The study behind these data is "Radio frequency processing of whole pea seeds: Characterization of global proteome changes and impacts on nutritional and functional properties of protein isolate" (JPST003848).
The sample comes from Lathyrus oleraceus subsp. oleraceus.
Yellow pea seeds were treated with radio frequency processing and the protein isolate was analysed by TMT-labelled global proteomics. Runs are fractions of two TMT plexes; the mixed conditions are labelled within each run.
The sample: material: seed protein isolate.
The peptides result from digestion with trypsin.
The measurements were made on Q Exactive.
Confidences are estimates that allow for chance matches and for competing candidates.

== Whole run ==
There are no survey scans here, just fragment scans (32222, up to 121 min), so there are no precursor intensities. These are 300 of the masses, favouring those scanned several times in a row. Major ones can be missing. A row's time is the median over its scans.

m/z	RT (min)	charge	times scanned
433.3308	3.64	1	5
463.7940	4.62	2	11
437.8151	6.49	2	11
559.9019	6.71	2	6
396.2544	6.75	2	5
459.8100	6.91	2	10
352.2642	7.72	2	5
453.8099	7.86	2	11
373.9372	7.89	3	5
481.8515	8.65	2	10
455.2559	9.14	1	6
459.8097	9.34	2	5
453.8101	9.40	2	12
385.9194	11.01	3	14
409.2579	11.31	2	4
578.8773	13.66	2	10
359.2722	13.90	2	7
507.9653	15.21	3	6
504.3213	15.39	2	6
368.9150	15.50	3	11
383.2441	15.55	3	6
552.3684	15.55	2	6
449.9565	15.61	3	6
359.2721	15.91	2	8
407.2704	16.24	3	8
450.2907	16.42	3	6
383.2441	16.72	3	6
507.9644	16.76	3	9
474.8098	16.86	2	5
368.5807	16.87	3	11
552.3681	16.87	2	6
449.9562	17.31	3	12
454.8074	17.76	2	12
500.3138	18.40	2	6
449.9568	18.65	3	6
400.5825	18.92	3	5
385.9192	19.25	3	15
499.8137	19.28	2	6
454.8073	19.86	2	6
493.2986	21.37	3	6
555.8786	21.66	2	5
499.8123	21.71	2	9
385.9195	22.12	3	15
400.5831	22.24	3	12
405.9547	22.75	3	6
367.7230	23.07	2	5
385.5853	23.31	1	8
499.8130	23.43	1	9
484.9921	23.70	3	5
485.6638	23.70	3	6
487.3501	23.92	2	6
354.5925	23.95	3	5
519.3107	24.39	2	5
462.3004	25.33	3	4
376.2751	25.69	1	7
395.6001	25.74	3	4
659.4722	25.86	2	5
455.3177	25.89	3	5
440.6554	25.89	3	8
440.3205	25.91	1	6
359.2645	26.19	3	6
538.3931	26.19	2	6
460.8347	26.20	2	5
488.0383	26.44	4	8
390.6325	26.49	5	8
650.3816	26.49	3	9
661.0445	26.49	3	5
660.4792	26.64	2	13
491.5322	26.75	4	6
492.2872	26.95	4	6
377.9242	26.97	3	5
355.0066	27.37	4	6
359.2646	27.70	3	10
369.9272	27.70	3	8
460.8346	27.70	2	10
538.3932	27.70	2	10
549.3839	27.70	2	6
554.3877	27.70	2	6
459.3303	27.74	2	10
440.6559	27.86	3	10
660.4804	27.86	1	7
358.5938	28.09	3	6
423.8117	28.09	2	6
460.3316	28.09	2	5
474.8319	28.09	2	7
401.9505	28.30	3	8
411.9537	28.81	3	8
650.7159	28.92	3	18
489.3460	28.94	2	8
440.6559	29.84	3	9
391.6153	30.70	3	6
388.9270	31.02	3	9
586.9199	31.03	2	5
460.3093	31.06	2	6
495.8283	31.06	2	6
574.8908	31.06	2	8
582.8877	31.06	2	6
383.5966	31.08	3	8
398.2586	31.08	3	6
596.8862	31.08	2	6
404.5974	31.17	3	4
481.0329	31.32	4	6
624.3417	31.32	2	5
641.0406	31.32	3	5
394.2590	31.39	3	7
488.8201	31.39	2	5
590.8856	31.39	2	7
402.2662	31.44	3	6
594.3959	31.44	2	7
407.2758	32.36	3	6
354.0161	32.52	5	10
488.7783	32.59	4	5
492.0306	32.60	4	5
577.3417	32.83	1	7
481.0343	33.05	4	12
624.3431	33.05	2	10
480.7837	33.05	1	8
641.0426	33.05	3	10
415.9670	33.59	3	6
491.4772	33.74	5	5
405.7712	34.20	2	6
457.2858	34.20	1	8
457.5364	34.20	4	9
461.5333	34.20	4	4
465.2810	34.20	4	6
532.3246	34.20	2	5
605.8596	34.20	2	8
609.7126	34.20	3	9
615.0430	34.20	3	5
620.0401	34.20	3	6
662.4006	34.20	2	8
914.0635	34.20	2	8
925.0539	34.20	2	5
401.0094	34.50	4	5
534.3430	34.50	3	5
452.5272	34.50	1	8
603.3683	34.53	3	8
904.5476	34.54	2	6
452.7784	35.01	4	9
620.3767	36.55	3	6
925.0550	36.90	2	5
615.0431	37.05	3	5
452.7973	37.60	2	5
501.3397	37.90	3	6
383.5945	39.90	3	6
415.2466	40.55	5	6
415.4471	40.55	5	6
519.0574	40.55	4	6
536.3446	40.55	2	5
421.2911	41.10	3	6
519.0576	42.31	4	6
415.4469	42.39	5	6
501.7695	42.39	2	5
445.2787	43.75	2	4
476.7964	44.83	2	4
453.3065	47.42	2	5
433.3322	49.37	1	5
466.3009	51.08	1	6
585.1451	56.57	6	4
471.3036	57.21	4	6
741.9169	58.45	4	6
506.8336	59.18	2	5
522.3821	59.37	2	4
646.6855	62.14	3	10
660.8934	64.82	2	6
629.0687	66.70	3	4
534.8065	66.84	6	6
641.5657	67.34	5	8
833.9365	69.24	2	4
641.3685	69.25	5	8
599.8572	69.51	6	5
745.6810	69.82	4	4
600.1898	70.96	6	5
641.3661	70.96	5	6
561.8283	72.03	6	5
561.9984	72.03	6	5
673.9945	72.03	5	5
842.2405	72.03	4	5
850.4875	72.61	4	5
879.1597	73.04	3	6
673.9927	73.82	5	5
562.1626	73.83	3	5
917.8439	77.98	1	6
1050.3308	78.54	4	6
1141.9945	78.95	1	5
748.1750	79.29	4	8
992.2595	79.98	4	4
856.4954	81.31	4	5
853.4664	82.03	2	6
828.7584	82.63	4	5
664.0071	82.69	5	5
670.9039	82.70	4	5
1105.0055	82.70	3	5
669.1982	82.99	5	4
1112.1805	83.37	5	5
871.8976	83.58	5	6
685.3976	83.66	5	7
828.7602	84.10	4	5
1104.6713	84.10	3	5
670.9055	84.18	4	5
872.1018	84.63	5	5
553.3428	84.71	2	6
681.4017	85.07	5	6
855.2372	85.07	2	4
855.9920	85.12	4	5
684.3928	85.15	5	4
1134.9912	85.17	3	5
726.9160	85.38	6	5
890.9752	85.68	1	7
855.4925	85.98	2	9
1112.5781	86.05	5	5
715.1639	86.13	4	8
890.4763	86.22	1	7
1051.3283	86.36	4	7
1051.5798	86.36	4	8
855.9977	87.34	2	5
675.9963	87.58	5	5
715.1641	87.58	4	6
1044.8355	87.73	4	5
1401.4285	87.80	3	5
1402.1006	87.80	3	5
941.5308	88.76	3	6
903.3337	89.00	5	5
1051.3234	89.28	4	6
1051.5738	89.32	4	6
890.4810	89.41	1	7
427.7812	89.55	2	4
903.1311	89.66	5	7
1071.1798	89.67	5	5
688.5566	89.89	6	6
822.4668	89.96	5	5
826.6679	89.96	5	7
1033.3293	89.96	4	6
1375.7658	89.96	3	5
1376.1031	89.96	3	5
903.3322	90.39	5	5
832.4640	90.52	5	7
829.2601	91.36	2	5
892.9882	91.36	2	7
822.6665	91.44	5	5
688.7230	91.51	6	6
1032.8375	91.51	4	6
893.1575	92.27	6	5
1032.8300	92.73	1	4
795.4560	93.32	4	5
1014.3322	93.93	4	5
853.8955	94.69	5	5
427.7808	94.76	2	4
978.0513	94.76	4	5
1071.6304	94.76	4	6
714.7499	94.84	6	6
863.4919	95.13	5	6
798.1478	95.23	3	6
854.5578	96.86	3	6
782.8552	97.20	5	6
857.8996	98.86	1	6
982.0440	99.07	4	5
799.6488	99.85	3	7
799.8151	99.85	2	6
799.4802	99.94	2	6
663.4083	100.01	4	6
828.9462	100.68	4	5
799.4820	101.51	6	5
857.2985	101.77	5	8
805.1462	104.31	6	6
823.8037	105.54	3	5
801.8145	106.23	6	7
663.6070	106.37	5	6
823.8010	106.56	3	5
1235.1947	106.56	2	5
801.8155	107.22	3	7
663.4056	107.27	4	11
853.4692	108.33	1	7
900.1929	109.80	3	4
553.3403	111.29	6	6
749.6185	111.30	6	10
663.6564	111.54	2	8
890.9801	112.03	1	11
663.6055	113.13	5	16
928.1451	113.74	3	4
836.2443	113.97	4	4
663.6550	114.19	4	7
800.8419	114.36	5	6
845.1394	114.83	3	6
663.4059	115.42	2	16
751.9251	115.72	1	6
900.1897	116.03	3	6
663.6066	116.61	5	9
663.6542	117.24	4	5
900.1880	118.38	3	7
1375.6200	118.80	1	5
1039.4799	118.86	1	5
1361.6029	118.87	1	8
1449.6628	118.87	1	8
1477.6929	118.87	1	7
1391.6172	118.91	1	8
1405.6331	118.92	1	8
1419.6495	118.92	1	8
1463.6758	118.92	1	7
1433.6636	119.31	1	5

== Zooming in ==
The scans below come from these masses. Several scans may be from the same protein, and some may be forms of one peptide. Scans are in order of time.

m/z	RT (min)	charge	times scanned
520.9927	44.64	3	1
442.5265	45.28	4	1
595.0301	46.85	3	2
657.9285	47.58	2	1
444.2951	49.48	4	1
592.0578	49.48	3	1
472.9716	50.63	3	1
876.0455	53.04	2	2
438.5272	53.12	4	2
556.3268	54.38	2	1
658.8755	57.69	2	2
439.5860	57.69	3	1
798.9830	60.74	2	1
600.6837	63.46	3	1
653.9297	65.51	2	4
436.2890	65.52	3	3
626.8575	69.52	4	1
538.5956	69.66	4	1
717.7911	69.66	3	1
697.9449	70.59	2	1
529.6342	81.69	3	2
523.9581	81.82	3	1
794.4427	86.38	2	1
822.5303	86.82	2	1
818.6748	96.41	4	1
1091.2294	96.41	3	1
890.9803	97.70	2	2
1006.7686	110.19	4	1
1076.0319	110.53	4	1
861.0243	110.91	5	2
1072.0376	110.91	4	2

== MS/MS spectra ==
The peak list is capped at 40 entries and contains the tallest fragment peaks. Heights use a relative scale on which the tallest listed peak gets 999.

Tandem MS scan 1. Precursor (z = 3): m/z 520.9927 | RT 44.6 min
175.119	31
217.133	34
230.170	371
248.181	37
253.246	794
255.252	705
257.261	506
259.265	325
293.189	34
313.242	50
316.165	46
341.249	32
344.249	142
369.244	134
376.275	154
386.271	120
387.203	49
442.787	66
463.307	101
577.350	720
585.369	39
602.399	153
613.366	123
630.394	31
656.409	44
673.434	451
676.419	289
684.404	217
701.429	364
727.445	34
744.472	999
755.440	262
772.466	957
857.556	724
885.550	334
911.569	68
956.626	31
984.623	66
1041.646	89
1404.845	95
Interpretation: (tmt)-RPFAAIVGGSK(tmt)
Match probability: 0.99
Peak annotations:
175.119	31	?
217.133	34	?
230.170	371	whole tag
248.181	37	?
253.246	794	?
255.252	705	?
257.261	506	?
259.265	325	?
293.189	34	?
313.242	50	?
316.165	46	internal PFA
341.249	32	?
344.249	142	?
369.244	134	?
376.275	154	y1
386.271	120	b1
387.203	49	internal PFAA
442.787	66	?
463.307	101	y2
577.350	720	y4
585.369	39	?
602.399	153	a3
613.366	123	b3-NH3
630.394	31	b3
656.409	44	?
673.434	451	a4
676.419	289	y5
684.404	217	b4-NH3
701.429	364	b4
727.445	34	?
744.472	999	a5
755.440	262	b5-NH3
772.466	957	b5
857.556	724	a6
885.550	334	b6
911.569	68	?
956.626	31	a7
984.623	66	b7
1041.646	89	b8
1404.845	95	?

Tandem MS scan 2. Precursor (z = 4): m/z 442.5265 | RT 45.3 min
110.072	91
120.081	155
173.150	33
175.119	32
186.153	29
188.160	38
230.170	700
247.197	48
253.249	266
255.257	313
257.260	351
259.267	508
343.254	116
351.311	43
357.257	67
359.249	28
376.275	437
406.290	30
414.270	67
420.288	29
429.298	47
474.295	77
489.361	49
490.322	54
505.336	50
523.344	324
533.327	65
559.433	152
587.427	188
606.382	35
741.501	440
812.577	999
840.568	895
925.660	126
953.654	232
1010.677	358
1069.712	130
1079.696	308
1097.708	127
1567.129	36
Interpretation: (tmt)-K(tmt)PGVIGSM(ox)FK(tmt)
Match probability: 0.99
Peak annotations:
110.072	91	?
120.081	155	imm F
173.150	33	?
175.119	32	?
186.153	29	?
188.160	38	?
230.170	700	whole tag
247.197	48	?
253.249	266	?
255.257	313	?
257.260	351	?
259.267	508	?
343.254	116	?
351.311	43	?
357.257	67	?
359.249	28	y1-NH3
376.275	437	y1
406.290	30	?
414.270	67	?
420.288	29	?
429.298	47	?
474.295	77	?
489.361	49	?
490.322	54	?
505.336	50	y2-H2O
523.344	324	y2
533.327	65	?
559.433	152	a1
587.427	188	b1
606.382	35	y3-CH4SO
741.501	440	b3
812.577	999	a4
840.568	895	b4
925.660	126	a5
953.654	232	b5
1010.677	358	b6
1069.712	130	a7
1079.696	308	b7-H2O
1097.708	127	b7
1567.129	36	?

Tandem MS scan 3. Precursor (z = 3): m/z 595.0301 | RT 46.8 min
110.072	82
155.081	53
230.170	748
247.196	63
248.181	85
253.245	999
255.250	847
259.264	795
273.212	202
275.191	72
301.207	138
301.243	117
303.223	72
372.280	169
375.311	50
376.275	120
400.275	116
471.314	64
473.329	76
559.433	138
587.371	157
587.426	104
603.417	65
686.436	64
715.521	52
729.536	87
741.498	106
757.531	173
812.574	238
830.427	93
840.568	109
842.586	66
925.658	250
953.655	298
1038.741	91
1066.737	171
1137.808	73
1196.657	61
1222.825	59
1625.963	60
Interpretation: (tmt)-K(tmt)PGVIGSM(diox)FK(tmt)
Match probability: 0.40
Peak annotations:
110.072	82	?
155.081	53	?
230.170	748	whole tag
247.196	63	?
248.181	85	?
253.245	999	?
255.250	847	?
259.264	795	?
273.212	202	?
275.191	72	?
301.207	138	?
301.243	117	?
303.223	72	?
372.280	169	?
375.311	50	?
376.275	120	y1
400.275	116	?
471.314	64	?
473.329	76	?
559.433	138	a1
587.371	157	?
587.426	104	b1
603.417	65	?
686.436	64	?
715.521	52	?
729.536	87	?
741.498	106	b3
757.531	173	?
812.574	238	a4
830.427	93	y5
840.568	109	b4
842.586	66	?
925.658	250	a5
953.655	298	b5
1038.741	91	?
1066.737	171	?
1137.808	73	?
1196.657	61	y9
1222.825	59	?
1625.963	60	?

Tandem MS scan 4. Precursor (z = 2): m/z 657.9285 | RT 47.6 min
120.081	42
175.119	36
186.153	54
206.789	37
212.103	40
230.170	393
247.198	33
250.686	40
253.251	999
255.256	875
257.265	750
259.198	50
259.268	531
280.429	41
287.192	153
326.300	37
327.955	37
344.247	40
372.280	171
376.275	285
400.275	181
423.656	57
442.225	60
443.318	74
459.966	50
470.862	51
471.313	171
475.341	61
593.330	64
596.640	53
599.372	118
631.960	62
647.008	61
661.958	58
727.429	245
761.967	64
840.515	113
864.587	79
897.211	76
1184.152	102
Interpretation: (tmt)-GLAQQLVK(tmt)
Match probability: 0.99
Peak annotations:
120.081	42	?
175.119	36	?
186.153	54	?
206.789	37	?
212.103	40	?
230.170	393	whole tag
247.198	33	?
250.686	40	?
253.251	999	?
255.256	875	?
257.265	750	?
259.198	50	a1
259.268	531	?
280.429	41	?
287.192	153	b1
326.300	37	?
327.955	37	?
344.247	40	?
372.280	171	a2
376.275	285	y1
400.275	181	b2
423.656	57	?
442.225	60	?
443.318	74	a3
459.966	50	?
470.862	51	?
471.313	171	b3
475.341	61	y2
593.330	64	?
596.640	53	?
599.372	118	b4
631.960	62	?
647.008	61	?
661.958	58	?
727.429	245	b5
761.967	64	?
840.515	113	b6
864.587	79	?
897.211	76	?
1184.152	102	?

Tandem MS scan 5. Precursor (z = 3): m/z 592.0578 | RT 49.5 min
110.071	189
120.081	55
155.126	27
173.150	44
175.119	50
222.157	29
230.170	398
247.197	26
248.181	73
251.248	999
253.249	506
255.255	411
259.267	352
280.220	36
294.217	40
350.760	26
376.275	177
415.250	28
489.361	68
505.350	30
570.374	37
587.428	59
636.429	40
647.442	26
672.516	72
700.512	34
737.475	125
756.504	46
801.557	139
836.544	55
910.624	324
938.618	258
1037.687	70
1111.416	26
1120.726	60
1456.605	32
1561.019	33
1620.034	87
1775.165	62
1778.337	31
Interpretation: (tmt)-K(tmt)LTHVTFLK(tmt)
Match probability: 0.99
Peak annotations:
110.071	189	imm H
120.081	55	imm F
155.126	27	?
173.150	44	?
175.119	50	?
222.157	29	?
230.170	398	whole tag
247.197	26	?
248.181	73	?
251.248	999	?
253.249	506	?
255.255	411	?
259.267	352	?
280.220	36	?
294.217	40	b1 2+
350.760	26	b2 2+
376.275	177	y1
415.250	28	?
489.361	68	y2
505.350	30	?
570.374	37	?
587.428	59	b1
636.429	40	y3
647.442	26	?
672.516	72	a2
700.512	34	b2
737.475	125	y4
756.504	46	?
801.557	139	b3
836.544	55	y5
910.624	324	a4
938.618	258	b4
1037.687	70	b5
1111.416	26	?
1120.726	60	b6-H2O
1456.605	32	?
1561.019	33	?
1620.034	87	?
1775.165	62	?
1778.337	31	?

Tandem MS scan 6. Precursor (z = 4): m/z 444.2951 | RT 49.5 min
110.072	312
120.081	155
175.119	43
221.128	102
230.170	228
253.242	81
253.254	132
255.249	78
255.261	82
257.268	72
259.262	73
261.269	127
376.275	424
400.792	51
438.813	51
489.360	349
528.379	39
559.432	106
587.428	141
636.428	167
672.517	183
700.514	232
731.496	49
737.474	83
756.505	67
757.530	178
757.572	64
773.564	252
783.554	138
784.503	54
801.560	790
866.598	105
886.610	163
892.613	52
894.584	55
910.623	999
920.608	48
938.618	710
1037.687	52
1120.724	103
The same neutral mass as scan 5, at another charge and at about the same time. Shared peaks include that scan's b2, b3, b4, b5, y1, y2, y3 and y4.
Interpretation: (tmt)-K(tmt)LTHVTFLK(tmt)
Match probability: 0.99
Peak annotations:
110.072	312	imm H
120.081	155	imm F
175.119	43	?
221.128	102	?
230.170	228	whole tag
253.242	81	?
253.254	132	?
255.249	78	?
255.261	82	?
257.268	72	?
259.262	73	?
261.269	127	?
376.275	424	y1
400.792	51	?
438.813	51	?
489.360	349	y2
528.379	39	?
559.432	106	a1
587.428	141	b1
636.428	167	y3
672.517	183	a2
700.514	232	b2
731.496	49	?
737.474	83	y4
756.505	67	?
757.530	178	?
757.572	64	?
773.564	252	a3
783.554	138	b3-H2O
784.503	54	?
801.560	790	b3
866.598	105	?
886.610	163	?
892.613	52	?
894.584	55	?
910.623	999	a4
920.608	48	b4-H2O
938.618	710	b4
1037.687	52	b5
1120.724	103	b6-H2O

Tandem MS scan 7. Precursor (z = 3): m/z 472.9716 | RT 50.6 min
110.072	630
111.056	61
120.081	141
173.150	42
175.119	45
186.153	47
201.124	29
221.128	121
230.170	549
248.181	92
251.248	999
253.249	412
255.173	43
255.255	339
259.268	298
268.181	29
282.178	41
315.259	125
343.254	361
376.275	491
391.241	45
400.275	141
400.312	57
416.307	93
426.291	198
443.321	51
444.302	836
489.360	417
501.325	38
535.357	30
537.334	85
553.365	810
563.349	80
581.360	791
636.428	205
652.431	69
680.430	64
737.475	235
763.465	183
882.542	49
Compared with scan 6, the neutral mass is about 357.26 Da lighter. Shared peaks include scan 6's y1, y2, y3 and y4. Moved by the same mass: that scan's b2 to 343.254 (b1 here), b3 to 444.302 (b2 here), b4 to 581.360 (b3 here), b5 to 680.430 (b4 here).
Interpretation: (tmt)-LTHVTFLK(tmt)
Match probability: 0.99
Peak annotations:
110.072	630	imm H
111.056	61	?
120.081	141	imm F
173.150	42	?
175.119	45	?
186.153	47	?
201.124	29	internal VT
221.128	121	?
230.170	549	whole tag
248.181	92	?
251.248	999	?
253.249	412	?
255.173	43	?
255.255	339	?
259.268	298	?
268.181	29	?
282.178	41	b3-H2O 2+
315.259	125	a1
343.254	361	b1
376.275	491	y1
391.241	45	b5 2+
400.275	141	?
400.312	57	?
416.307	93	a2
426.291	198	b2-H2O
443.321	51	?
444.302	836	b2
489.360	417	y2
501.325	38	?
535.357	30	?
537.334	85	?
553.365	810	a3
563.349	80	b3-H2O
581.360	791	b3
636.428	205	y3
652.431	69	a4
680.430	64	b4
737.475	235	y4
763.465	183	b5-H2O
882.542	49	?

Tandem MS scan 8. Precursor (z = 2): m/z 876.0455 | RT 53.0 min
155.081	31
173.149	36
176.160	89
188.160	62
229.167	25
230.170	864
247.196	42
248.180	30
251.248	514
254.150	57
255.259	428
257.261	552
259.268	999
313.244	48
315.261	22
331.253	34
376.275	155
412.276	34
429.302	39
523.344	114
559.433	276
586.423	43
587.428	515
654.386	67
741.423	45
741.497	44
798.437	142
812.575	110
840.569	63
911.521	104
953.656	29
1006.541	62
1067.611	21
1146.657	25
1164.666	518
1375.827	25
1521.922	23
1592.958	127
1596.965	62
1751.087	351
Compared with scan 2, the neutral mass is about 16.00 Da lighter. The peaks in common include that scan's b1, b3, b4, b5, y1 and y2.
Interpretation: (tmt)-K(tmt)PGVIGSMFK(tmt)
Match probability: 0.99
Peak annotations:
155.081	31	?
173.149	36	?
176.160	89	?
188.160	62	?
229.167	25	?
230.170	864	whole tag
247.196	42	?
248.180	30	?
251.248	514	?
254.150	57	internal PGV
255.259	428	?
257.261	552	?
259.268	999	?
313.244	48	?
315.261	22	?
331.253	34	?
376.275	155	y1
412.276	34	?
429.302	39	?
523.344	114	y2
559.433	276	a1
586.423	43	?
587.428	515	b1
654.386	67	y3
741.423	45	y4
741.497	44	b3
798.437	142	y5
812.575	110	a4
840.569	63	b4
911.521	104	y6
953.656	29	b5
1006.541	62	?
1067.611	21	y8
1146.657	25	y9-H2O
1164.666	518	y9
1375.827	25	b9
1521.922	23	?
1592.958	127	?
1596.965	62	?
1751.087	351	parent

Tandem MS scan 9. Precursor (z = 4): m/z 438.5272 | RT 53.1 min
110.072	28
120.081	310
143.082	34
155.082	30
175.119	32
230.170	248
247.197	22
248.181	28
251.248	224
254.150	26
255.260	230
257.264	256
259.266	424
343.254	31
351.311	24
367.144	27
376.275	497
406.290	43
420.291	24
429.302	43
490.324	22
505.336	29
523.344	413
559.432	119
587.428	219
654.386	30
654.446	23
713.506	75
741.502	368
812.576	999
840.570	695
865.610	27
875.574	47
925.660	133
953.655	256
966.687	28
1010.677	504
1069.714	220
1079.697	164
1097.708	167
Same neutral mass as scan 8, in a different charge state and at about the same time. Recurring here: scan 8's b1, b3, b4, b5, y1, y2 and y3.
Interpretation: (tmt)-K(tmt)PGVIGSMFK(tmt)
Match probability: 0.99
Peak annotations:
110.072	28	?
120.081	310	imm F
143.082	34	?
155.082	30	internal PG
175.119	32	?
230.170	248	whole tag
247.197	22	?
248.181	28	?
251.248	224	?
254.150	26	internal PGV
255.260	230	?
257.264	256	?
259.266	424	?
343.254	31	?
351.311	24	?
367.144	27	?
376.275	497	y1
406.290	43	?
420.291	24	?
429.302	43	?
490.324	22	?
505.336	29	y2-H2O
523.344	413	y2
559.432	119	a1
587.428	219	b1
654.386	30	y3
654.446	23	?
713.506	75	a3
741.502	368	b3
812.576	999	a4
840.570	695	b4
865.610	27	?
875.574	47	?
925.660	133	a5
953.655	256	b5
966.687	28	?
1010.677	504	b6
1069.714	220	a7
1079.697	164	b7-H2O
1097.708	167	b7

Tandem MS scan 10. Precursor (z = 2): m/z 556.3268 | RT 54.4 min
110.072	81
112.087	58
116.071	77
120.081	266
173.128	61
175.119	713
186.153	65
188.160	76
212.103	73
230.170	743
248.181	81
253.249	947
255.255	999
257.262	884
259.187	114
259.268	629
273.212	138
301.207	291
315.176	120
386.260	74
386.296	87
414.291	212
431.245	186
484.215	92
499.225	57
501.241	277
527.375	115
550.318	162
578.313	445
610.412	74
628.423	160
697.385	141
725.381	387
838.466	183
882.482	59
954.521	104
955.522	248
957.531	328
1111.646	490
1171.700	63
Interpretation: (tmt)-SNFFLVR
Match probability: 0.95
Peak annotations:
110.072	81	?
112.087	58	imm R-NH3
116.071	77	?
120.081	266	imm F
173.128	61	?
175.119	713	y1
186.153	65	?
188.160	76	?
212.103	73	?
230.170	743	whole tag
248.181	81	?
253.249	947	?
255.255	999	?
257.262	884	?
259.187	114	?
259.268	629	?
273.212	138	?
301.207	291	?
315.176	120	?
386.260	74	?
386.296	87	?
414.291	212	?
431.245	186	b2
484.215	92	?
499.225	57	?
501.241	277	?
527.375	115	?
550.318	162	a3
578.313	445	b3
610.412	74	?
628.423	160	?
697.385	141	a4
725.381	387	b4
838.466	183	b5
882.482	59	?
954.521	104	?
955.522	248	?
957.531	328	?
1111.646	490	parent
1171.700	63	?

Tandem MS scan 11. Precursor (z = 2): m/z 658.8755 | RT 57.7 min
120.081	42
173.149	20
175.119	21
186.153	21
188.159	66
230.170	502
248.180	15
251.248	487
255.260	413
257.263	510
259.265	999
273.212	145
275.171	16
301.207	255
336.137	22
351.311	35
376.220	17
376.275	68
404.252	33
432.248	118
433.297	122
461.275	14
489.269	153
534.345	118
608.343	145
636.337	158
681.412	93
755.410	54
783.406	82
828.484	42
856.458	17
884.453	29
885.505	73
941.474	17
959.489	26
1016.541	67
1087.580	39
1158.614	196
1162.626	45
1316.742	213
Interpretation: (tmt)-AMGFFTGK(tmt)
Match probability: 0.99
Peak annotations:
120.081	42	imm F
173.149	20	?
175.119	21	?
186.153	21	?
188.159	66	?
230.170	502	whole tag
248.180	15	?
251.248	487	?
255.260	413	?
257.263	510	?
259.265	999	?
273.212	145	a1
275.171	16	?
301.207	255	b1
336.137	22	internal MGF
351.311	35	?
376.220	17	?
376.275	68	y1
404.252	33	a2
432.248	118	b2
433.297	122	y2
461.275	14	a3
489.269	153	b3
534.345	118	y3
608.343	145	a4
636.337	158	b4
681.412	93	y4
755.410	54	a5
783.406	82	b5
828.484	42	y5
856.458	17	a6
884.453	29	b6
885.505	73	y6
941.474	17	b7
959.489	26	?
1016.541	67	y7
1087.580	39	?
1158.614	196	?
1162.626	45	?
1316.742	213	parent

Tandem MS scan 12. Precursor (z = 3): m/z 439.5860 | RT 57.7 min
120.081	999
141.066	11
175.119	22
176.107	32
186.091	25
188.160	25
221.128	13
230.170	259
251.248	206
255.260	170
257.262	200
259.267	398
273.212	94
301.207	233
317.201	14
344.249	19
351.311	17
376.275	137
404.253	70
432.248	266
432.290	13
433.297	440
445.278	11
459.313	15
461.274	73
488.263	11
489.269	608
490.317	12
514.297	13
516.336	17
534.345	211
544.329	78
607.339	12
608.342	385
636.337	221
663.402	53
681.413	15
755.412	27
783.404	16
Same neutral mass as scan 11, in a different charge state and at about the same time. The peaks in common include scan 11's b2, b3, b4, b5, y1, y2, y3 and y4.
Interpretation: (tmt)-AMGFFTGK(tmt)
Match probability: 0.99
Peak annotations:
120.081	999	imm F
141.066	11	?
175.119	22	?
176.107	32	?
186.091	25	?
188.160	25	?
221.128	13	?
230.170	259	whole tag
251.248	206	?
255.260	170	?
257.262	200	?
259.267	398	?
273.212	94	a1
301.207	233	b1
317.201	14	?
344.249	19	?
351.311	17	?
376.275	137	y1
404.253	70	a2
432.248	266	b2
432.290	13	?
433.297	440	y2
445.278	11	?
459.313	15	?
461.274	73	a3
488.263	11	?
489.269	608	b3
490.317	12	?
514.297	13	?
516.336	17	y3-H2O
534.345	211	y3
544.329	78	?
607.339	12	?
608.342	385	a4
636.337	221	b4
663.402	53	y4-H2O
681.413	15	y4
755.412	27	a5
783.404	16	b5

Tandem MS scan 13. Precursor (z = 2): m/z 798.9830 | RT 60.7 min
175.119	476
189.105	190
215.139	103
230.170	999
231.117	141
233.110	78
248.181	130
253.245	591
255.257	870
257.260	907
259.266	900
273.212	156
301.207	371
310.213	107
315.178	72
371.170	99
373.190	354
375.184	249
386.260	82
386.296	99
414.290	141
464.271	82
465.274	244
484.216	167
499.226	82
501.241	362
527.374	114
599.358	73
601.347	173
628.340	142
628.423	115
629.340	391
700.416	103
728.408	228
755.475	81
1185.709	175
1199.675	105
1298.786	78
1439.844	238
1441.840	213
Interpretation: unknown

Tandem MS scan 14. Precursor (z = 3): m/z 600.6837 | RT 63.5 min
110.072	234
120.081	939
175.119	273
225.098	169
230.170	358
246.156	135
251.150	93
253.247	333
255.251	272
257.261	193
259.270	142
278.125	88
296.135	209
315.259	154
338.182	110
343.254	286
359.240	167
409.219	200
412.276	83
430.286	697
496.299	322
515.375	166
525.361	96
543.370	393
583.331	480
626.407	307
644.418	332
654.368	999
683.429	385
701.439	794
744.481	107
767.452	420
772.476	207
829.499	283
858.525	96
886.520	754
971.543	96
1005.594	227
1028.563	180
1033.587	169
Interpretation: (tmt)-ISITGAGGFIASHLAR
Match probability: 0.75
Not ruled out: (tmt)-ISITGAGGFIASHIAR (0.25)
Mass alone cannot separate the I and L versions.
Peak annotations under the best match:
110.072	234	imm H
120.081	939	imm F
175.119	273	y1
225.098	169	internal SH
230.170	358	whole tag
246.156	135	y2
251.150	93	internal HL
253.247	333	?
255.251	272	?
257.261	193	?
259.270	142	?
278.125	88	internal ASH-H2O
296.135	209	internal ASH
315.259	154	a1
338.182	110	internal SHL
343.254	286	b1
359.240	167	y3
409.219	200	internal IASH
412.276	83	b2-H2O
430.286	697	b2
496.299	322	y4
515.375	166	a3
525.361	96	b3-H2O
543.370	393	b3
583.331	480	y5
626.407	307	b4-H2O
644.418	332	b4
654.368	999	y6
683.429	385	b5-H2O
701.439	794	b5
744.481	107	a6
767.452	420	y7
772.476	207	b6
829.499	283	b7
858.525	96	a8
886.520	754	b8
971.543	96	y9
1005.594	227	a9
1028.563	180	y10
1033.587	169	b9

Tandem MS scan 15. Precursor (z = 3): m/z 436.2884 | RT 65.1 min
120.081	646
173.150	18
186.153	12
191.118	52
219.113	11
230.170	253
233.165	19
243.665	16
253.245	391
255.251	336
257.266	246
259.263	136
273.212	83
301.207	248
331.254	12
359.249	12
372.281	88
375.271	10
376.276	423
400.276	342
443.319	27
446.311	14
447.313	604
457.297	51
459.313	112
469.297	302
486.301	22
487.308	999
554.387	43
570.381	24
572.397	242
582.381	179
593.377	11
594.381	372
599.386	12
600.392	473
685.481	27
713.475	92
Interpretation: (tmt)-AVSLIFAK(tmt)
Match probability: 0.99
Peak annotations:
120.081	646	imm F
173.150	18	?
186.153	12	?
191.118	52	internal FA-CO
219.113	11	internal FA
230.170	253	whole tag
233.165	19	?
243.665	16	?
253.245	391	?
255.251	336	?
257.266	246	?
259.263	136	?
273.212	83	a1
301.207	248	b1
331.254	12	?
359.249	12	y1-NH3
372.281	88	a2
375.271	10	?
376.276	423	y1
400.276	342	b2
443.319	27	?
446.311	14	?
447.313	604	y2
457.297	51	?
459.313	112	a3
469.297	302	b3-H2O
486.301	22	?
487.308	999	b3
554.387	43	?
570.381	24	?
572.397	242	a4
582.381	179	b4-H2O
593.377	11	?
594.381	372	y3
599.386	12	?
600.392	473	b4
685.481	27	a5
713.475	92	b5

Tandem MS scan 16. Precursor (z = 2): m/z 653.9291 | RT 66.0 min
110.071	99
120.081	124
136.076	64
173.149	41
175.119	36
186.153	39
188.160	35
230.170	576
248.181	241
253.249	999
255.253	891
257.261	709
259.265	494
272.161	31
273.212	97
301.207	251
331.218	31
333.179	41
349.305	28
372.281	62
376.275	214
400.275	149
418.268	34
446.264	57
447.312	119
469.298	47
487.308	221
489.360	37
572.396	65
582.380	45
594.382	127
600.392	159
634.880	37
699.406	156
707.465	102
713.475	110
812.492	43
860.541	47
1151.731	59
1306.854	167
Same neutral mass as scan 15, at another charge. The peaks in common include scan 15's b1, b2, b3, b4, b5, y1, y2 and y3.
Interpretation: (tmt)-AVSLIFAK(tmt)
Match probability: 0.99
Peak annotations:
110.071	99	?
120.081	124	imm F
136.076	64	?
173.149	41	?
175.119	36	?
186.153	39	?
188.160	35	?
230.170	576	whole tag
248.181	241	?
253.249	999	?
255.253	891	?
257.261	709	?
259.265	494	?
272.161	31	?
273.212	97	a1
301.207	251	b1
331.218	31	?
333.179	41	?
349.305	28	?
372.281	62	a2
376.275	214	y1
400.275	149	b2
418.268	34	?
446.264	57	?
447.312	119	y2
469.298	47	b3-H2O
487.308	221	b3
489.360	37	?
572.396	65	a4
582.380	45	b4-H2O
594.382	127	y3
600.392	159	b4
634.880	37	?
699.406	156	?
707.465	102	y4
713.475	110	b5
812.492	43	?
860.541	47	b6
1151.731	59	?
1306.854	167	parent

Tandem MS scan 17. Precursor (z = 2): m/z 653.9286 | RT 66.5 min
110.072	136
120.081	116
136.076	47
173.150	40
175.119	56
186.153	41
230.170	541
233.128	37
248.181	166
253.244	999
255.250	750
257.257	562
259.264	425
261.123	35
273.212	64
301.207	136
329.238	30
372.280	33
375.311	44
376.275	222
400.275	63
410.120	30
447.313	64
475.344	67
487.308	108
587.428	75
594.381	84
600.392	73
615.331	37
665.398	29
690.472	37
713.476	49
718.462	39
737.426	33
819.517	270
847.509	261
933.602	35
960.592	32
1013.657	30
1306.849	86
The same neutral mass as scan 15, in a different charge state. Shared peaks include scan 15's b1, b2, b3, b4, b5, y1, y2 and y3.
Interpretation: (tmt)-AVSLIFAK(tmt)
Match probability: 0.99
Peak annotations:
110.072	136	?
120.081	116	imm F
136.076	47	?
173.150	40	?
175.119	56	?
186.153	41	?
230.170	541	whole tag
233.128	37	?
248.181	166	?
253.244	999	?
255.250	750	?
257.257	562	?
259.264	425	?
261.123	35	?
273.212	64	a1
301.207	136	b1
329.238	30	?
372.280	33	a2
375.311	44	?
376.275	222	y1
400.275	63	b2
410.120	30	?
447.313	64	y2
475.344	67	?
487.308	108	b3
587.428	75	?
594.381	84	y3
600.392	73	b4
615.331	37	?
665.398	29	?
690.472	37	?
713.476	49	b5
718.462	39	?
737.426	33	?
819.517	270	?
847.509	261	?
933.602	35	?
960.592	32	?
1013.657	30	?
1306.849	86	parent

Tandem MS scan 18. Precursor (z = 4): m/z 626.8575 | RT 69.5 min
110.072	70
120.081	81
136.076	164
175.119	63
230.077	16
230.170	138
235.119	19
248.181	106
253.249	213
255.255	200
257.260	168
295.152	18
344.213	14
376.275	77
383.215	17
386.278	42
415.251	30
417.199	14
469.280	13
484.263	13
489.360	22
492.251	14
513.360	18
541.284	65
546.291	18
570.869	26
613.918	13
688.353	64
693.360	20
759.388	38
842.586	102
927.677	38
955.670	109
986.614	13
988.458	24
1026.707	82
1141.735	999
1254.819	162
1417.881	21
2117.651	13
Interpretation: (tmt)-K(tmt)LAALADLYVNDAFGTAHR
Match probability: 0.99
Peak annotations:
110.072	70	imm H
120.081	81	imm F
136.076	164	imm Y
175.119	63	y1
230.077	16	internal ND
230.170	138	whole tag
235.119	19	?
248.181	106	?
253.249	213	?
255.255	200	?
257.260	168	?
295.152	18	y2-NH3
344.213	14	?
376.275	77	?
383.215	17	y3
386.278	42	b3 2+
415.251	30	?
417.199	14	?
469.280	13	?
484.263	13	y4
489.360	22	?
492.251	14	?
513.360	18	?
541.284	65	y5
546.291	18	?
570.869	26	?
613.918	13	?
688.353	64	y6
693.360	20	?
759.388	38	y7
842.586	102	b4
927.677	38	a5
955.670	109	b5
986.614	13	?
988.458	24	y9
1026.707	82	b6
1141.735	999	b7
1254.819	162	b8
1417.881	21	b9
2117.651	13	?

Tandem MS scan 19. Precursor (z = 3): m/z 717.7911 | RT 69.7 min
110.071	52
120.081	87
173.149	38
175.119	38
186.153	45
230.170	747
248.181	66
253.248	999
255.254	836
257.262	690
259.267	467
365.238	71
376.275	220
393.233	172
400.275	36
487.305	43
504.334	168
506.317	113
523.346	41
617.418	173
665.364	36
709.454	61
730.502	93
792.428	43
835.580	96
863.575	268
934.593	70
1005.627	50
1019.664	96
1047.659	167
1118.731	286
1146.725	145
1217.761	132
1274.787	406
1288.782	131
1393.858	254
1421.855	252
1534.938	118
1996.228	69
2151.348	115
Interpretation: (tmt)-YLK(tmt)PSVAGFLLQK(tmt)
Match probability: 0.99
Peak annotations:
110.071	52	?
120.081	87	imm F
173.149	38	?
175.119	38	?
186.153	45	?
230.170	747	whole tag
248.181	66	?
253.248	999	?
255.254	836	?
257.262	690	?
259.267	467	?
365.238	71	a1
376.275	220	y1
393.233	172	b1
400.275	36	?
487.305	43	y2-NH3
504.334	168	y2
506.317	113	b2
523.346	41	?
617.418	173	y3
665.364	36	?
709.454	61	?
730.502	93	y4
792.428	43	?
835.580	96	a3
863.575	268	b3
934.593	70	y6
1005.627	50	y7
1019.664	96	a5
1047.659	167	b5
1118.731	286	a6
1146.725	145	b6
1217.761	132	b7
1274.787	406	b8
1288.782	131	y10
1393.858	254	a9
1421.855	252	b9
1534.938	118	b10
1996.228	69	?
2151.348	115	parent

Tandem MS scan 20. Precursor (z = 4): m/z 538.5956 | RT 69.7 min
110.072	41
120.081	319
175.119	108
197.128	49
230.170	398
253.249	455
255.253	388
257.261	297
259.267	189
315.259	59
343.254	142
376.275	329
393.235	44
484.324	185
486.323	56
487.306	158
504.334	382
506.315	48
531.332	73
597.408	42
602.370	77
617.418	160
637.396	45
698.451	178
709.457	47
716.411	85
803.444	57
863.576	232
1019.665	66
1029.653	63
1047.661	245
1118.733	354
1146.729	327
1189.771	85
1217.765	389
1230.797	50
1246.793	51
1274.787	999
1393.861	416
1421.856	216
The same neutral mass as scan 19, in a different charge state and at about the same time. The peaks in common include that scan's b5, b6, b7, b8, b9, y1, y2 and y3.
Interpretation: (tmt)-YLK(tmt)PSVAGFLLQK(tmt)
Match probability: 0.99
Peak annotations:
110.072	41	?
120.081	319	imm F
175.119	108	?
197.128	49	?
230.170	398	whole tag
253.249	455	?
255.253	388	?
257.261	297	?
259.267	189	?
315.259	59	?
343.254	142	?
376.275	329	y1
393.235	44	b1
484.324	185	?
486.323	56	y2-H2O
487.306	158	y2-NH3
504.334	382	y2
506.315	48	b2
531.332	73	?
597.408	42	?
602.370	77	?
617.418	160	y3
637.396	45	?
698.451	178	?
709.457	47	?
716.411	85	?
803.444	57	?
863.576	232	b3
1019.665	66	a5
1029.653	63	b5-H2O
1047.661	245	b5
1118.733	354	a6
1146.729	327	b6
1189.771	85	a7
1217.765	389	b7
1230.797	50	?
1246.793	51	a8
1274.787	999	b8
1393.861	416	a9
1421.856	216	b9
Probable second peptide in the scan: (tmt)-ISTANSLTLPVLR (3+, m/z 538.67): y1 175.119, y4 484.324, b3 531.332, y5 597.408, b4 602.370, b5 716.411, b6 803.444

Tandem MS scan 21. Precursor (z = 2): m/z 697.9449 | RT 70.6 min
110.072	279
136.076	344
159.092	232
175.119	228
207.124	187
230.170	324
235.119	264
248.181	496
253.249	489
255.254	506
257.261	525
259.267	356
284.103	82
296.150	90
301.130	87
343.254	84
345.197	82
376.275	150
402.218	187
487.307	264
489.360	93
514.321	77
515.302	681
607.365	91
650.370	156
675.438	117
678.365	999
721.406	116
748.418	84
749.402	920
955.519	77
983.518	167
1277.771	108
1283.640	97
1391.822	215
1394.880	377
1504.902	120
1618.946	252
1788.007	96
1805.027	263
Interpretation: (tmt)-ITYIWIK(tmt)
Match probability: 0.90
Peak annotations:
110.072	279	?
136.076	344	imm Y
159.092	232	imm W
175.119	228	?
207.124	187	?
230.170	324	whole tag
235.119	264	?
248.181	496	?
253.249	489	?
255.254	506	?
257.261	525	?
259.267	356	?
284.103	82	?
296.150	90	?
301.130	87	?
343.254	84	b1
345.197	82	?
376.275	150	y1
402.218	187	?
487.307	264	?
489.360	93	y2
514.321	77	?
515.302	681	?
607.365	91	b3
650.370	156	?
675.438	117	y3
678.365	999	?
721.406	116	?
748.418	84	?
749.402	920	?
955.519	77	?
983.518	167	?
1277.771	108	?
1283.640	97	?
1391.822	215	?
1394.880	377	parent
1504.902	120	?
1618.946	252	?
1788.007	96	?
1805.027	263	?

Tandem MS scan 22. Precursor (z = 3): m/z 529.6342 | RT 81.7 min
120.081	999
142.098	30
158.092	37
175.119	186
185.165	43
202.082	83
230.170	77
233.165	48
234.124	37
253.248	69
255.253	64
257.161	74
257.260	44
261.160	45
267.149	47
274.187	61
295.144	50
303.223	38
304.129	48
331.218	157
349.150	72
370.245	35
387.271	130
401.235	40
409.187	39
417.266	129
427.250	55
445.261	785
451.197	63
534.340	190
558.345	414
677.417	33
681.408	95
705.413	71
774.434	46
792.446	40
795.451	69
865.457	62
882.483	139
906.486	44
Interpretation: (tmt)-TNIFSNFFLVR
Match probability: 0.99
Peak annotations:
120.081	999	imm F
142.098	30	?
158.092	37	y1-NH3
175.119	186	y1
185.165	43	?
202.082	83	internal SN
230.170	77	whole tag
233.165	48	internal IF-CO
234.124	37	?
253.248	69	?
255.253	64	?
257.161	74	y2-NH3
257.260	44	?
261.160	45	internal IF
267.149	47	internal FF-CO
274.187	61	y2
295.144	50	internal FF
303.223	38	a1
304.129	48	?
331.218	157	b1
349.150	72	internal FSN
370.245	35	y3-NH3
387.271	130	y3
401.235	40	?
409.187	39	internal NFF
417.266	129	a2
427.250	55	b2-H2O
445.261	785	b2
451.197	63	?
534.340	190	y4
558.345	414	b3
677.417	33	a4
681.408	95	y5
705.413	71	b4
774.434	46	b5-H2O
792.446	40	b5
795.451	69	y6
865.457	62	y7-NH3
882.483	139	y7
906.486	44	b6

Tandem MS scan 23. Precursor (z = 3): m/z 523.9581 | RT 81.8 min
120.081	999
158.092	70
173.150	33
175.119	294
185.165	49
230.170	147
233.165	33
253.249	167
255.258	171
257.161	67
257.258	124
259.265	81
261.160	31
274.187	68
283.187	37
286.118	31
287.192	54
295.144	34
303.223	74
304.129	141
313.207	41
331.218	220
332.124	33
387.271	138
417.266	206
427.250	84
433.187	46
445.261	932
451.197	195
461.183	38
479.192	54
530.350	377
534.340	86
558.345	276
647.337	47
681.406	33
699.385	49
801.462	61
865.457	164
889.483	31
Compared with scan 22, the neutral mass is about 17.03 Da lighter. Shared peaks include scan 22's b1, b2, b3, y1, y2, y3, y4 and y5. Shifted by that mass: that scan's y7 to 865.457.
Interpretation: (tmt)-TNIFSN(-nh3)FFLVR
Match probability: 0.75
Peak annotations:
120.081	999	imm F
158.092	70	y1-NH3
173.150	33	?
175.119	294	y1
185.165	49	?
230.170	147	whole tag
233.165	33	internal IF-CO
253.249	167	?
255.258	171	?
257.161	67	y2-NH3
257.258	124	?
259.265	81	?
261.160	31	internal IF
274.187	68	y2
283.187	37	?
286.118	31	?
287.192	54	?
295.144	34	internal FF
303.223	74	a1
304.129	141	?
313.207	41	?
331.218	220	b1
332.124	33	internal FSN(-nh3)
387.271	138	y3
417.266	206	a2
427.250	84	b2-H2O
433.187	46	?
445.261	932	b2
451.197	195	?
461.183	38	?
479.192	54	internal FSN(-nh3)F
530.350	377	a3
534.340	86	y4
558.345	276	b3
647.337	47	?
681.406	33	y5
699.385	49	?
801.462	61	?
865.457	164	y7
889.483	31	?

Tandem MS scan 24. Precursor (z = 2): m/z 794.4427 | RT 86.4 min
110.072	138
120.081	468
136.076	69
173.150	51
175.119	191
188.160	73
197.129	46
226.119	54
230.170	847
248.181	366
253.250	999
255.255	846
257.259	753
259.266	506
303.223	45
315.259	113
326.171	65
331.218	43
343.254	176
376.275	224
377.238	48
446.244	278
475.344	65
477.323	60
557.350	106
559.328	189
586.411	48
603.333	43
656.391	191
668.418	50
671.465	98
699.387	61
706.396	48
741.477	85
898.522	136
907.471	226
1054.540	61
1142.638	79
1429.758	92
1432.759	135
Relative to scan 22, the neutral mass is about 0.99 Da heavier. Recurring here: that scan's b1 and y1. Shifted by that mass: scan 22's b2 to 446.244, b3 to 559.328, b4 to 706.396, b6 to 907.471.
Interpretation: (tmt)-TN(deam)IFSNFFLVR
Match probability: 0.99
Peak annotations:
110.072	138	?
120.081	468	imm F
136.076	69	?
173.150	51	?
175.119	191	y1
188.160	73	?
197.129	46	?
226.119	54	?
230.170	847	whole tag
248.181	366	?
253.250	999	?
255.255	846	?
257.259	753	?
259.266	506	?
303.223	45	a1
315.259	113	?
326.171	65	?
331.218	43	b1
343.254	176	?
376.275	224	?
377.238	48	?
446.244	278	b2
475.344	65	?
477.323	60	?
557.350	106	?
559.328	189	b3
586.411	48	?
603.333	43	?
656.391	191	?
668.418	50	?
671.465	98	?
699.387	61	?
706.396	48	b4
741.477	85	?
898.522	136	?
907.471	226	b6
1054.540	61	b7
1142.638	79	y9
1429.758	92	?
1432.759	135	?

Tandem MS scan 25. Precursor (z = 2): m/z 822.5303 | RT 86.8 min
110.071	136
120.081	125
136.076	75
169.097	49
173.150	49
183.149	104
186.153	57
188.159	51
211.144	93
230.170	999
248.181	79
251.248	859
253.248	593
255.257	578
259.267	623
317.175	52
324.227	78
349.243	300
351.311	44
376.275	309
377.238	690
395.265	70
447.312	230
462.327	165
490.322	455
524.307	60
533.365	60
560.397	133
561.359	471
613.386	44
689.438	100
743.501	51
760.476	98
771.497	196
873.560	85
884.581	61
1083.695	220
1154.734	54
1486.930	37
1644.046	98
Interpretation: (tmt)-FIAPILAEIAK(tmt)
Match probability: 0.99
Peak annotations:
110.071	136	?
120.081	125	imm F
136.076	75	?
169.097	49	internal AP
173.150	49	?
183.149	104	internal PI-CO
186.153	57	?
188.159	51	?
211.144	93	internal PI
230.170	999	whole tag
248.181	79	?
251.248	859	?
253.248	593	?
255.257	578	?
259.267	623	?
317.175	52	?
324.227	78	internal PIL
349.243	300	a1
351.311	44	?
376.275	309	y1
377.238	690	b1
395.265	70	internal IAPI
447.312	230	y2
462.327	165	a2
490.322	455	b2
524.307	60	internal PILAE
533.365	60	a3
560.397	133	y3
561.359	471	b3
613.386	44	?
689.438	100	y4
743.501	51	a5
760.476	98	y5
771.497	196	b5
873.560	85	y6
884.581	61	b6
1083.695	220	y8
1154.734	54	y9
1486.930	37	?
1644.046	98	parent

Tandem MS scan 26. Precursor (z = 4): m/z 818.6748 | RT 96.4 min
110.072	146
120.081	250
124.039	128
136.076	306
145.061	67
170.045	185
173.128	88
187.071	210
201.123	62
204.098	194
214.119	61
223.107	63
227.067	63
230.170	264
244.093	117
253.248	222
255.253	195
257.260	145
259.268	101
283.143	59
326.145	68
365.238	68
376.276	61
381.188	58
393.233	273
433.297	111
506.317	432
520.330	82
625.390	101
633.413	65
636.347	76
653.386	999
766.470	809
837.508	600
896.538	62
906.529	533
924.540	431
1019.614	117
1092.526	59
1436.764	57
Interpretation: (tmt)-YLFLASLQDSSYFTGQVLHPNGGMIVNA
Match probability: 0.90
Peak annotations:
110.072	146	imm H
120.081	250	imm F
124.039	128	?
136.076	306	imm Y
145.061	67	?
170.045	185	?
173.128	88	internal SL-CO
187.071	210	y2-NH3
201.123	62	internal SL
204.098	194	y2
214.119	61	internal VN
223.107	63	?
227.067	63	?
230.170	264	whole tag
244.093	117	internal QD
253.248	222	?
255.253	195	?
257.260	145	?
259.268	101	?
283.143	59	?
326.145	68	internal PNGG
365.238	68	a1
376.276	61	?
381.188	58	?
393.233	273	b1
433.297	111	?
506.317	432	b2
520.330	82	?
625.390	101	a3
633.413	65	?
636.347	76	?
653.386	999	b3
766.470	809	b4
837.508	600	b5
896.538	62	a6
906.529	533	b6-H2O
924.540	431	b6
1019.614	117	b7-H2O
1092.526	59	?
1436.764	57	b11-H2O

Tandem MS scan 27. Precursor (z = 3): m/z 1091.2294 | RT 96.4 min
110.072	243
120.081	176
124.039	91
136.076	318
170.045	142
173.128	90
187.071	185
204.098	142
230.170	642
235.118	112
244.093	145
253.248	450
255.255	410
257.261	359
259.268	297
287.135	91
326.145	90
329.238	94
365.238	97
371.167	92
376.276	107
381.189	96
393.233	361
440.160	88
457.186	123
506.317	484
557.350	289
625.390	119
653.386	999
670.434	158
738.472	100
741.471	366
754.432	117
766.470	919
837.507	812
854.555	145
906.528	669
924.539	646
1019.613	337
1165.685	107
The same neutral mass as scan 26, at another charge and at about the same time. Shared peaks include that scan's b1, b2, b3, b4, b5, b6 and y2.
Interpretation: (tmt)-YLFLASLQDSSYFTGQVLHPNGGMIVNA
Match probability: 0.90
Peak annotations:
110.072	243	imm H
120.081	176	imm F
124.039	91	?
136.076	318	imm Y
170.045	142	?
173.128	90	?
187.071	185	y2-NH3
204.098	142	y2
230.170	642	whole tag
235.118	112	internal HP
244.093	145	internal QD
253.248	450	?
255.255	410	?
257.261	359	?
259.268	297	?
287.135	91	internal TGQ
326.145	90	internal PNGG
329.238	94	?
365.238	97	a1
371.167	92	?
376.276	107	?
381.189	96	?
393.233	361	b1
440.160	88	?
457.186	123	internal PNGGM
506.317	484	b2
557.350	289	?
625.390	119	a3
653.386	999	b3
670.434	158	?
738.472	100	a4
741.471	366	?
754.432	117	?
766.470	919	b4
837.507	812	b5
854.555	145	?
906.528	669	b6-H2O
924.539	646	b6
1019.613	337	b7-H2O
1165.685	107	b8

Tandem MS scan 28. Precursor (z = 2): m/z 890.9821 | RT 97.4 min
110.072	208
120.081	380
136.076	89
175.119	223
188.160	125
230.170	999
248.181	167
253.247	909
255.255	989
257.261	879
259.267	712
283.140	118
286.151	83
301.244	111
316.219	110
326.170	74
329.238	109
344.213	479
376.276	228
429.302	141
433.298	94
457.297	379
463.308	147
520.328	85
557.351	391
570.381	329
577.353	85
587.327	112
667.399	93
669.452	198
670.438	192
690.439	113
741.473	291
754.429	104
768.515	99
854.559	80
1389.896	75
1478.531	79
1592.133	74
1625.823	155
Interpretation: none found

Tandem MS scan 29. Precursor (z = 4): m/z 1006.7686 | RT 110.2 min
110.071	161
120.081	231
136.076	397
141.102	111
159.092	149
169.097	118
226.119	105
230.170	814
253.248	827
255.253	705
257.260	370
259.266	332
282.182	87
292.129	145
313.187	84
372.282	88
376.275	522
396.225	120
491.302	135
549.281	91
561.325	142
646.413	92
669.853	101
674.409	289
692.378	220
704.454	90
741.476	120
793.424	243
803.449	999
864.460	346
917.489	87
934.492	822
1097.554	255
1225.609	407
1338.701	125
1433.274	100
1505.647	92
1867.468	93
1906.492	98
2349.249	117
Interpretation: (tmt)-SPFLEMYQILQAMQNQNLEPALNWAATNSDK(tmt)
Match probability: 0.90
Peak annotations:
110.071	161	?
120.081	231	imm F
136.076	397	imm Y
141.102	111	internal PA-CO
159.092	149	imm W
169.097	118	internal PA
226.119	105	?
230.170	814	whole tag
253.248	827	?
255.253	705	?
257.260	370	?
259.266	332	?
282.182	87	internal PAL
292.129	145	internal YQ
313.187	84	internal LQA
372.282	88	?
376.275	522	y1
396.225	120	internal PALN
491.302	135	y2
549.281	91	?
561.325	142	b3
646.413	92	a4
669.853	101	?
674.409	289	b4
692.378	220	y4
704.454	90	?
741.476	120	?
793.424	243	y5
803.449	999	b5
864.460	346	y6
917.489	87	y7-H2O
934.492	822	b6
1097.554	255	b7
1225.609	407	b8
1338.701	125	b9
1433.274	100	?
1505.647	92	?
1867.468	93	?
1906.492	98	?
2349.249	117	?

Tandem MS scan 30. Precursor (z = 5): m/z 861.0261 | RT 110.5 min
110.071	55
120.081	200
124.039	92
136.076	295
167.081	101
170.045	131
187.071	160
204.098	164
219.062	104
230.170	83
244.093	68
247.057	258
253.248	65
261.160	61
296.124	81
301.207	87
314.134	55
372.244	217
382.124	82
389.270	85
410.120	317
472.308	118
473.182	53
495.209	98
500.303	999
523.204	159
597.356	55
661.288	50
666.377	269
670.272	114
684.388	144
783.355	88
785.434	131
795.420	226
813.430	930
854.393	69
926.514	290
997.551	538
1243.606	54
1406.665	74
Interpretation: [+229.1629]-AAQPSEIAPC[+45.9877]YLFLASLQDSSYFTGQVLHPNGGM[+15.9949]IVNA
Match probability: 0.90
Peak annotations:
110.071	55	imm H
120.081	200	imm F
124.039	92	?
136.076	295	imm Y
167.081	101	?
170.045	131	?
187.071	160	y2-NH3
204.098	164	y2
219.062	104	internal PC[+45.9877]-CO
230.170	83	whole tag
244.093	68	internal QD
247.057	258	internal PC[+45.9877]
253.248	65	?
261.160	61	internal LF
296.124	81	internal PSE-H2O
301.207	87	b1
314.134	55	internal PSE
372.244	217	b2
382.124	82	?
389.270	85	?
410.120	317	internal PC[+45.9877]Y
472.308	118	a3
473.182	53	internal PNGGM[+15.9949]
495.209	98	?
500.303	999	b3
523.204	159	internal PC[+45.9877]YL
597.356	55	b4
661.288	50	?
666.377	269	b5-H2O
670.272	114	internal PC[+45.9877]YLF
684.388	144	b5
783.355	88	internal PC[+45.9877]YLFL
785.434	131	a6
795.420	226	b6-H2O
813.430	930	b6
854.393	69	?
926.514	290	b7
997.551	538	b8
1243.606	54	b10
1406.665	74	b11

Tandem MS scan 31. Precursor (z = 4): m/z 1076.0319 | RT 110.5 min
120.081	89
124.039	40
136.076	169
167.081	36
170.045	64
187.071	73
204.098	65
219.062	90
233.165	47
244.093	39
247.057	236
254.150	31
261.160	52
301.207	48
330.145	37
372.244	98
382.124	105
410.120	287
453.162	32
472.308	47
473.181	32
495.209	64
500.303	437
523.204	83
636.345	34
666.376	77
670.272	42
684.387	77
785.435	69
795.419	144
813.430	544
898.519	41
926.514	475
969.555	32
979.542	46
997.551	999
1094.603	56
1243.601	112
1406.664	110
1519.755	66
Same neutral mass as scan 30, at another charge and at about the same time. Recurring here: that scan's b3, b5, b6, b7, b8, b10, b11 and y2.
Interpretation: [+229.1629]-AAQPSEIAPC[+45.9877]YLFLASLQDSSYFTGQVLHPNGGM[+15.9949]IVNA
Match probability: 0.90
Peak annotations:
120.081	89	imm F
124.039	40	?
136.076	169	imm Y
167.081	36	?
170.045	64	?
187.071	73	y2-NH3
204.098	65	y2
219.062	90	internal PC[+45.9877]-CO
233.165	47	internal LF-CO
244.093	39	internal QD
247.057	236	internal PC[+45.9877]
254.150	31	?
261.160	52	internal LF
301.207	48	b1
330.145	37	?
372.244	98	b2
382.124	105	?
410.120	287	internal PC[+45.9877]Y
453.162	32	internal DSSY
472.308	47	a3
473.181	32	internal PNGGM[+15.9949]
495.209	64	?
500.303	437	b3
523.204	83	internal PC[+45.9877]YL
636.345	34	?
666.376	77	b5-H2O
670.272	42	internal PC[+45.9877]YLF
684.387	77	b5
785.435	69	a6
795.419	144	b6-H2O
813.430	544	b6
898.519	41	a7
926.514	475	b7
969.555	32	a8
979.542	46	b8-H2O
997.551	999	b8
1094.603	56	b9
1243.601	112	b10
1406.664	110	b11
1519.755	66	b12

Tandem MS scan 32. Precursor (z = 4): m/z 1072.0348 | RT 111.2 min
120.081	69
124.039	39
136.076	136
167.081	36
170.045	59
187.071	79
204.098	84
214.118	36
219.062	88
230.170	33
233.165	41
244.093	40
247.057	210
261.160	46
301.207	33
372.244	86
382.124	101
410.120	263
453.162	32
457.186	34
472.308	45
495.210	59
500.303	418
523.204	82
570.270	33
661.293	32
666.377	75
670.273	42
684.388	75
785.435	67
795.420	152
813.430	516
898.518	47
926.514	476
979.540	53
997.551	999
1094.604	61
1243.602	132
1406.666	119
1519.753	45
Against scan 30, the neutral mass is about 15.98 Da lighter. The peaks in common include scan 30's b3, b5, b6, b7, b8, b10, b11 and y2.
Interpretation: [+229.1629]-AAQPSEIAPC[+45.9877]YLFLASLQDSSYFTGQVLHPNGGMIVNA
Match probability: 0.90
Peak annotations:
120.081	69	imm F
124.039	39	?
136.076	136	imm Y
167.081	36	?
170.045	59	?
187.071	79	y2-NH3
204.098	84	y2
214.118	36	internal VN
219.062	88	internal PC[+45.9877]-CO
230.170	33	whole tag
233.165	41	internal LF-CO
244.093	40	internal QD
247.057	210	internal PC[+45.9877]
261.160	46	internal LF
301.207	33	b1
372.244	86	b2
382.124	101	?
410.120	263	internal PC[+45.9877]Y
453.162	32	internal DSSY
457.186	34	internal PNGGM
472.308	45	a3
495.210	59	?
500.303	418	b3
523.204	82	internal PC[+45.9877]YL
570.270	33	internal PNGGMI
661.293	32	?
666.377	75	b5-H2O
670.273	42	internal PC[+45.9877]YLF
684.388	75	b5
785.435	67	a6
795.420	152	b6-H2O
813.430	516	b6
898.518	47	a7
926.514	476	b7
979.540	53	b8-H2O
997.551	999	b8
1094.604	61	b9
1243.602	132	b10
1406.666	119	b11
1519.753	45	b12

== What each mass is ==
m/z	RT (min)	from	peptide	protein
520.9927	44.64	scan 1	(tmt)-RPFAAIVGGSK(tmt)	Phosphoglycerate kinase (A0A9D5B9J8)
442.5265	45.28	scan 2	(tmt)-K(tmt)PGVIGSM(ox)FK(tmt)	Late embryogenesis abundant protein ECP63-like domain-containing protein (A0A9D4XRX4)
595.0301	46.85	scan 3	(tmt)-K(tmt)PGVIGSM(diox)FK(tmt) (only a guess)	Late embryogenesis abundant protein ECP63-like domain-containing protein (A0A9D4XRX4), if the peptide is right
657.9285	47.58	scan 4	(tmt)-GLAQQLVK(tmt)	NADPH-dependent aldehyde reductase 1 (A0A9D4X4R2)
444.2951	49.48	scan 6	(tmt)-K(tmt)LTHVTFLK(tmt)	Thioredoxin h (Q8GUR9)
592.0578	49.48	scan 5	(tmt)-K(tmt)LTHVTFLK(tmt)	Thioredoxin h (Q8GUR9)
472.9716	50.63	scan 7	(tmt)-LTHVTFLK(tmt)	Thioredoxin h (Q8GUR9)
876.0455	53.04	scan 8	(tmt)-K(tmt)PGVIGSMFK(tmt)	Late embryogenesis abundant protein ECP63-like domain-containing protein (A0A9D4XRX4)
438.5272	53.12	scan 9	(tmt)-K(tmt)PGVIGSMFK(tmt)	Late embryogenesis abundant protein ECP63-like domain-containing protein (A0A9D4XRX4)
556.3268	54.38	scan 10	(tmt)-SNFFLVR	NADPH-dependent aldehyde reductase 1 (A0A9D4X4R2)
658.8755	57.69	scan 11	(tmt)-AMGFFTGK(tmt)	Late embryogenesis abundant protein ECP63-like domain-containing protein (A0A9D4XRX4)
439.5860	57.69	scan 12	(tmt)-AMGFFTGK(tmt)	Late embryogenesis abundant protein ECP63-like domain-containing protein (A0A9D4XRX4)
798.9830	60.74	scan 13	unassigned	-
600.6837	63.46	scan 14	(tmt)-ISITGAGGFIASHLAR (I or L uncertain)	NAD-dependent epimerase/dehydratase domain-containing protein (A0A9D4WA96)
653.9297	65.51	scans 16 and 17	(tmt)-AVSLIFAK(tmt)	NADPH-dependent aldehyde reductase 1 (A0A9D4X4R2)
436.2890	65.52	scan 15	(tmt)-AVSLIFAK(tmt)	NADPH-dependent aldehyde reductase 1 (A0A9D4X4R2)
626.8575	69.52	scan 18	(tmt)-K(tmt)LAALADLYVNDAFGTAHR	Phosphoglycerate kinase (A0A9D5B9J8)
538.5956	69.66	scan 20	(tmt)-YLK(tmt)PSVAGFLLQK(tmt)	Phosphoglycerate kinase (A0A9D5B9J8)
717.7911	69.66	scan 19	(tmt)-YLK(tmt)PSVAGFLLQK(tmt)	Phosphoglycerate kinase (A0A9D5B9J8)
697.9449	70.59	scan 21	(tmt)-ITYIWIK(tmt)	NAD-dependent epimerase/dehydratase domain-containing protein (A0A9D4WA96)
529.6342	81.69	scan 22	(tmt)-TNIFSNFFLVR	NADPH-dependent aldehyde reductase 1 (A0A9D4X4R2)
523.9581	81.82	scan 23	(tmt)-TNIFSN(-nh3)FFLVR (uncertain)	NADPH-dependent aldehyde reductase 1 (A0A9D4X4R2), if the peptide is right
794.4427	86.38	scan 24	(tmt)-TN(deam)IFSNFFLVR	NADPH-dependent aldehyde reductase 1 (A0A9D4X4R2)
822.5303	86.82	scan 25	(tmt)-FIAPILAEIAK(tmt)	Thioredoxin h (Q8GUR9)
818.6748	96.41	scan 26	(tmt)-YLFLASLQDSSYFTGQVLHPNGGMIVNA	NADPH-dependent aldehyde reductase 1 (A0A9D4X4R2)
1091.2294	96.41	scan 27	(tmt)-YLFLASLQDSSYFTGQVLHPNGGMIVNA	NADPH-dependent aldehyde reductase 1 (A0A9D4X4R2)
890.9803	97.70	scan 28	unassigned	-
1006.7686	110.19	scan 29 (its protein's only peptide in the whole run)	(tmt)-SPFLEMYQILQAMQNQNLEPALNWAATNSDK(tmt)	Uncharacterized protein (A0A9D5AUN2) (rests on one peptide)
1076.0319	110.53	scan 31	[+229.1629]-AAQPSEIAPC[+45.9877]YLFLASLQDSSYFTGQVLHPNGGM[+15.9949]IVNA	NADPH-dependent aldehyde reductase 1 (A0A9D4X4R2)
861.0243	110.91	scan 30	[+229.1629]-AAQPSEIAPC[+45.9877]YLFLASLQDSSYFTGQVLHPNGGM[+15.9949]IVNA	NADPH-dependent aldehyde reductase 1 (A0A9D4X4R2)
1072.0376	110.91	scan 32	[+229.1629]-AAQPSEIAPC[+45.9877]YLFLASLQDSSYFTGQVLHPNGGMIVNA	NADPH-dependent aldehyde reductase 1 (A0A9D4X4R2)

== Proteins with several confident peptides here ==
- Scans 1, 18, 19 and 20: 3 peptides of Phosphoglycerate kinase (KIW84_010283, A0A9D5B9J8). These scans cover residues 211-229, 240-252 and 266-276 of its 480 residues.
- Scans 2, 8, 9, 11 and 12: 2 peptides of Late embryogenesis abundant protein ECP63-like domain-containing protein (KIW84_031478, A0A9D4XRX4). These scans cover residues 77-86 and 333-340 of its 426 residues. Scan 3 may belong here too.
- Scans 4, 10, 15, 16, 17, 22, 24, 26, 27, 30, 31 and 32: 6 peptides of NADPH-dependent aldehyde reductase 1 (KIW84_040221, A0A9D4X4R2). These scans cover residues 57-64, 157-167, 210-217 and 256-293 of its 293 residues. Scan 23 may belong here too.
- Scans 5, 6, 7 and 25: 3 peptides of Thioredoxin h (KIW84_050489, Q8GUR9). These scans cover residues 44-63 of its 113 residues.
- Scans 14 and 21: 2 peptides of NAD-dependent epimerase/dehydratase domain-containing protein (KIW84_063948, A0A9D4WA96). These scans cover residues 201-216 and 502-508 of its 551 residues.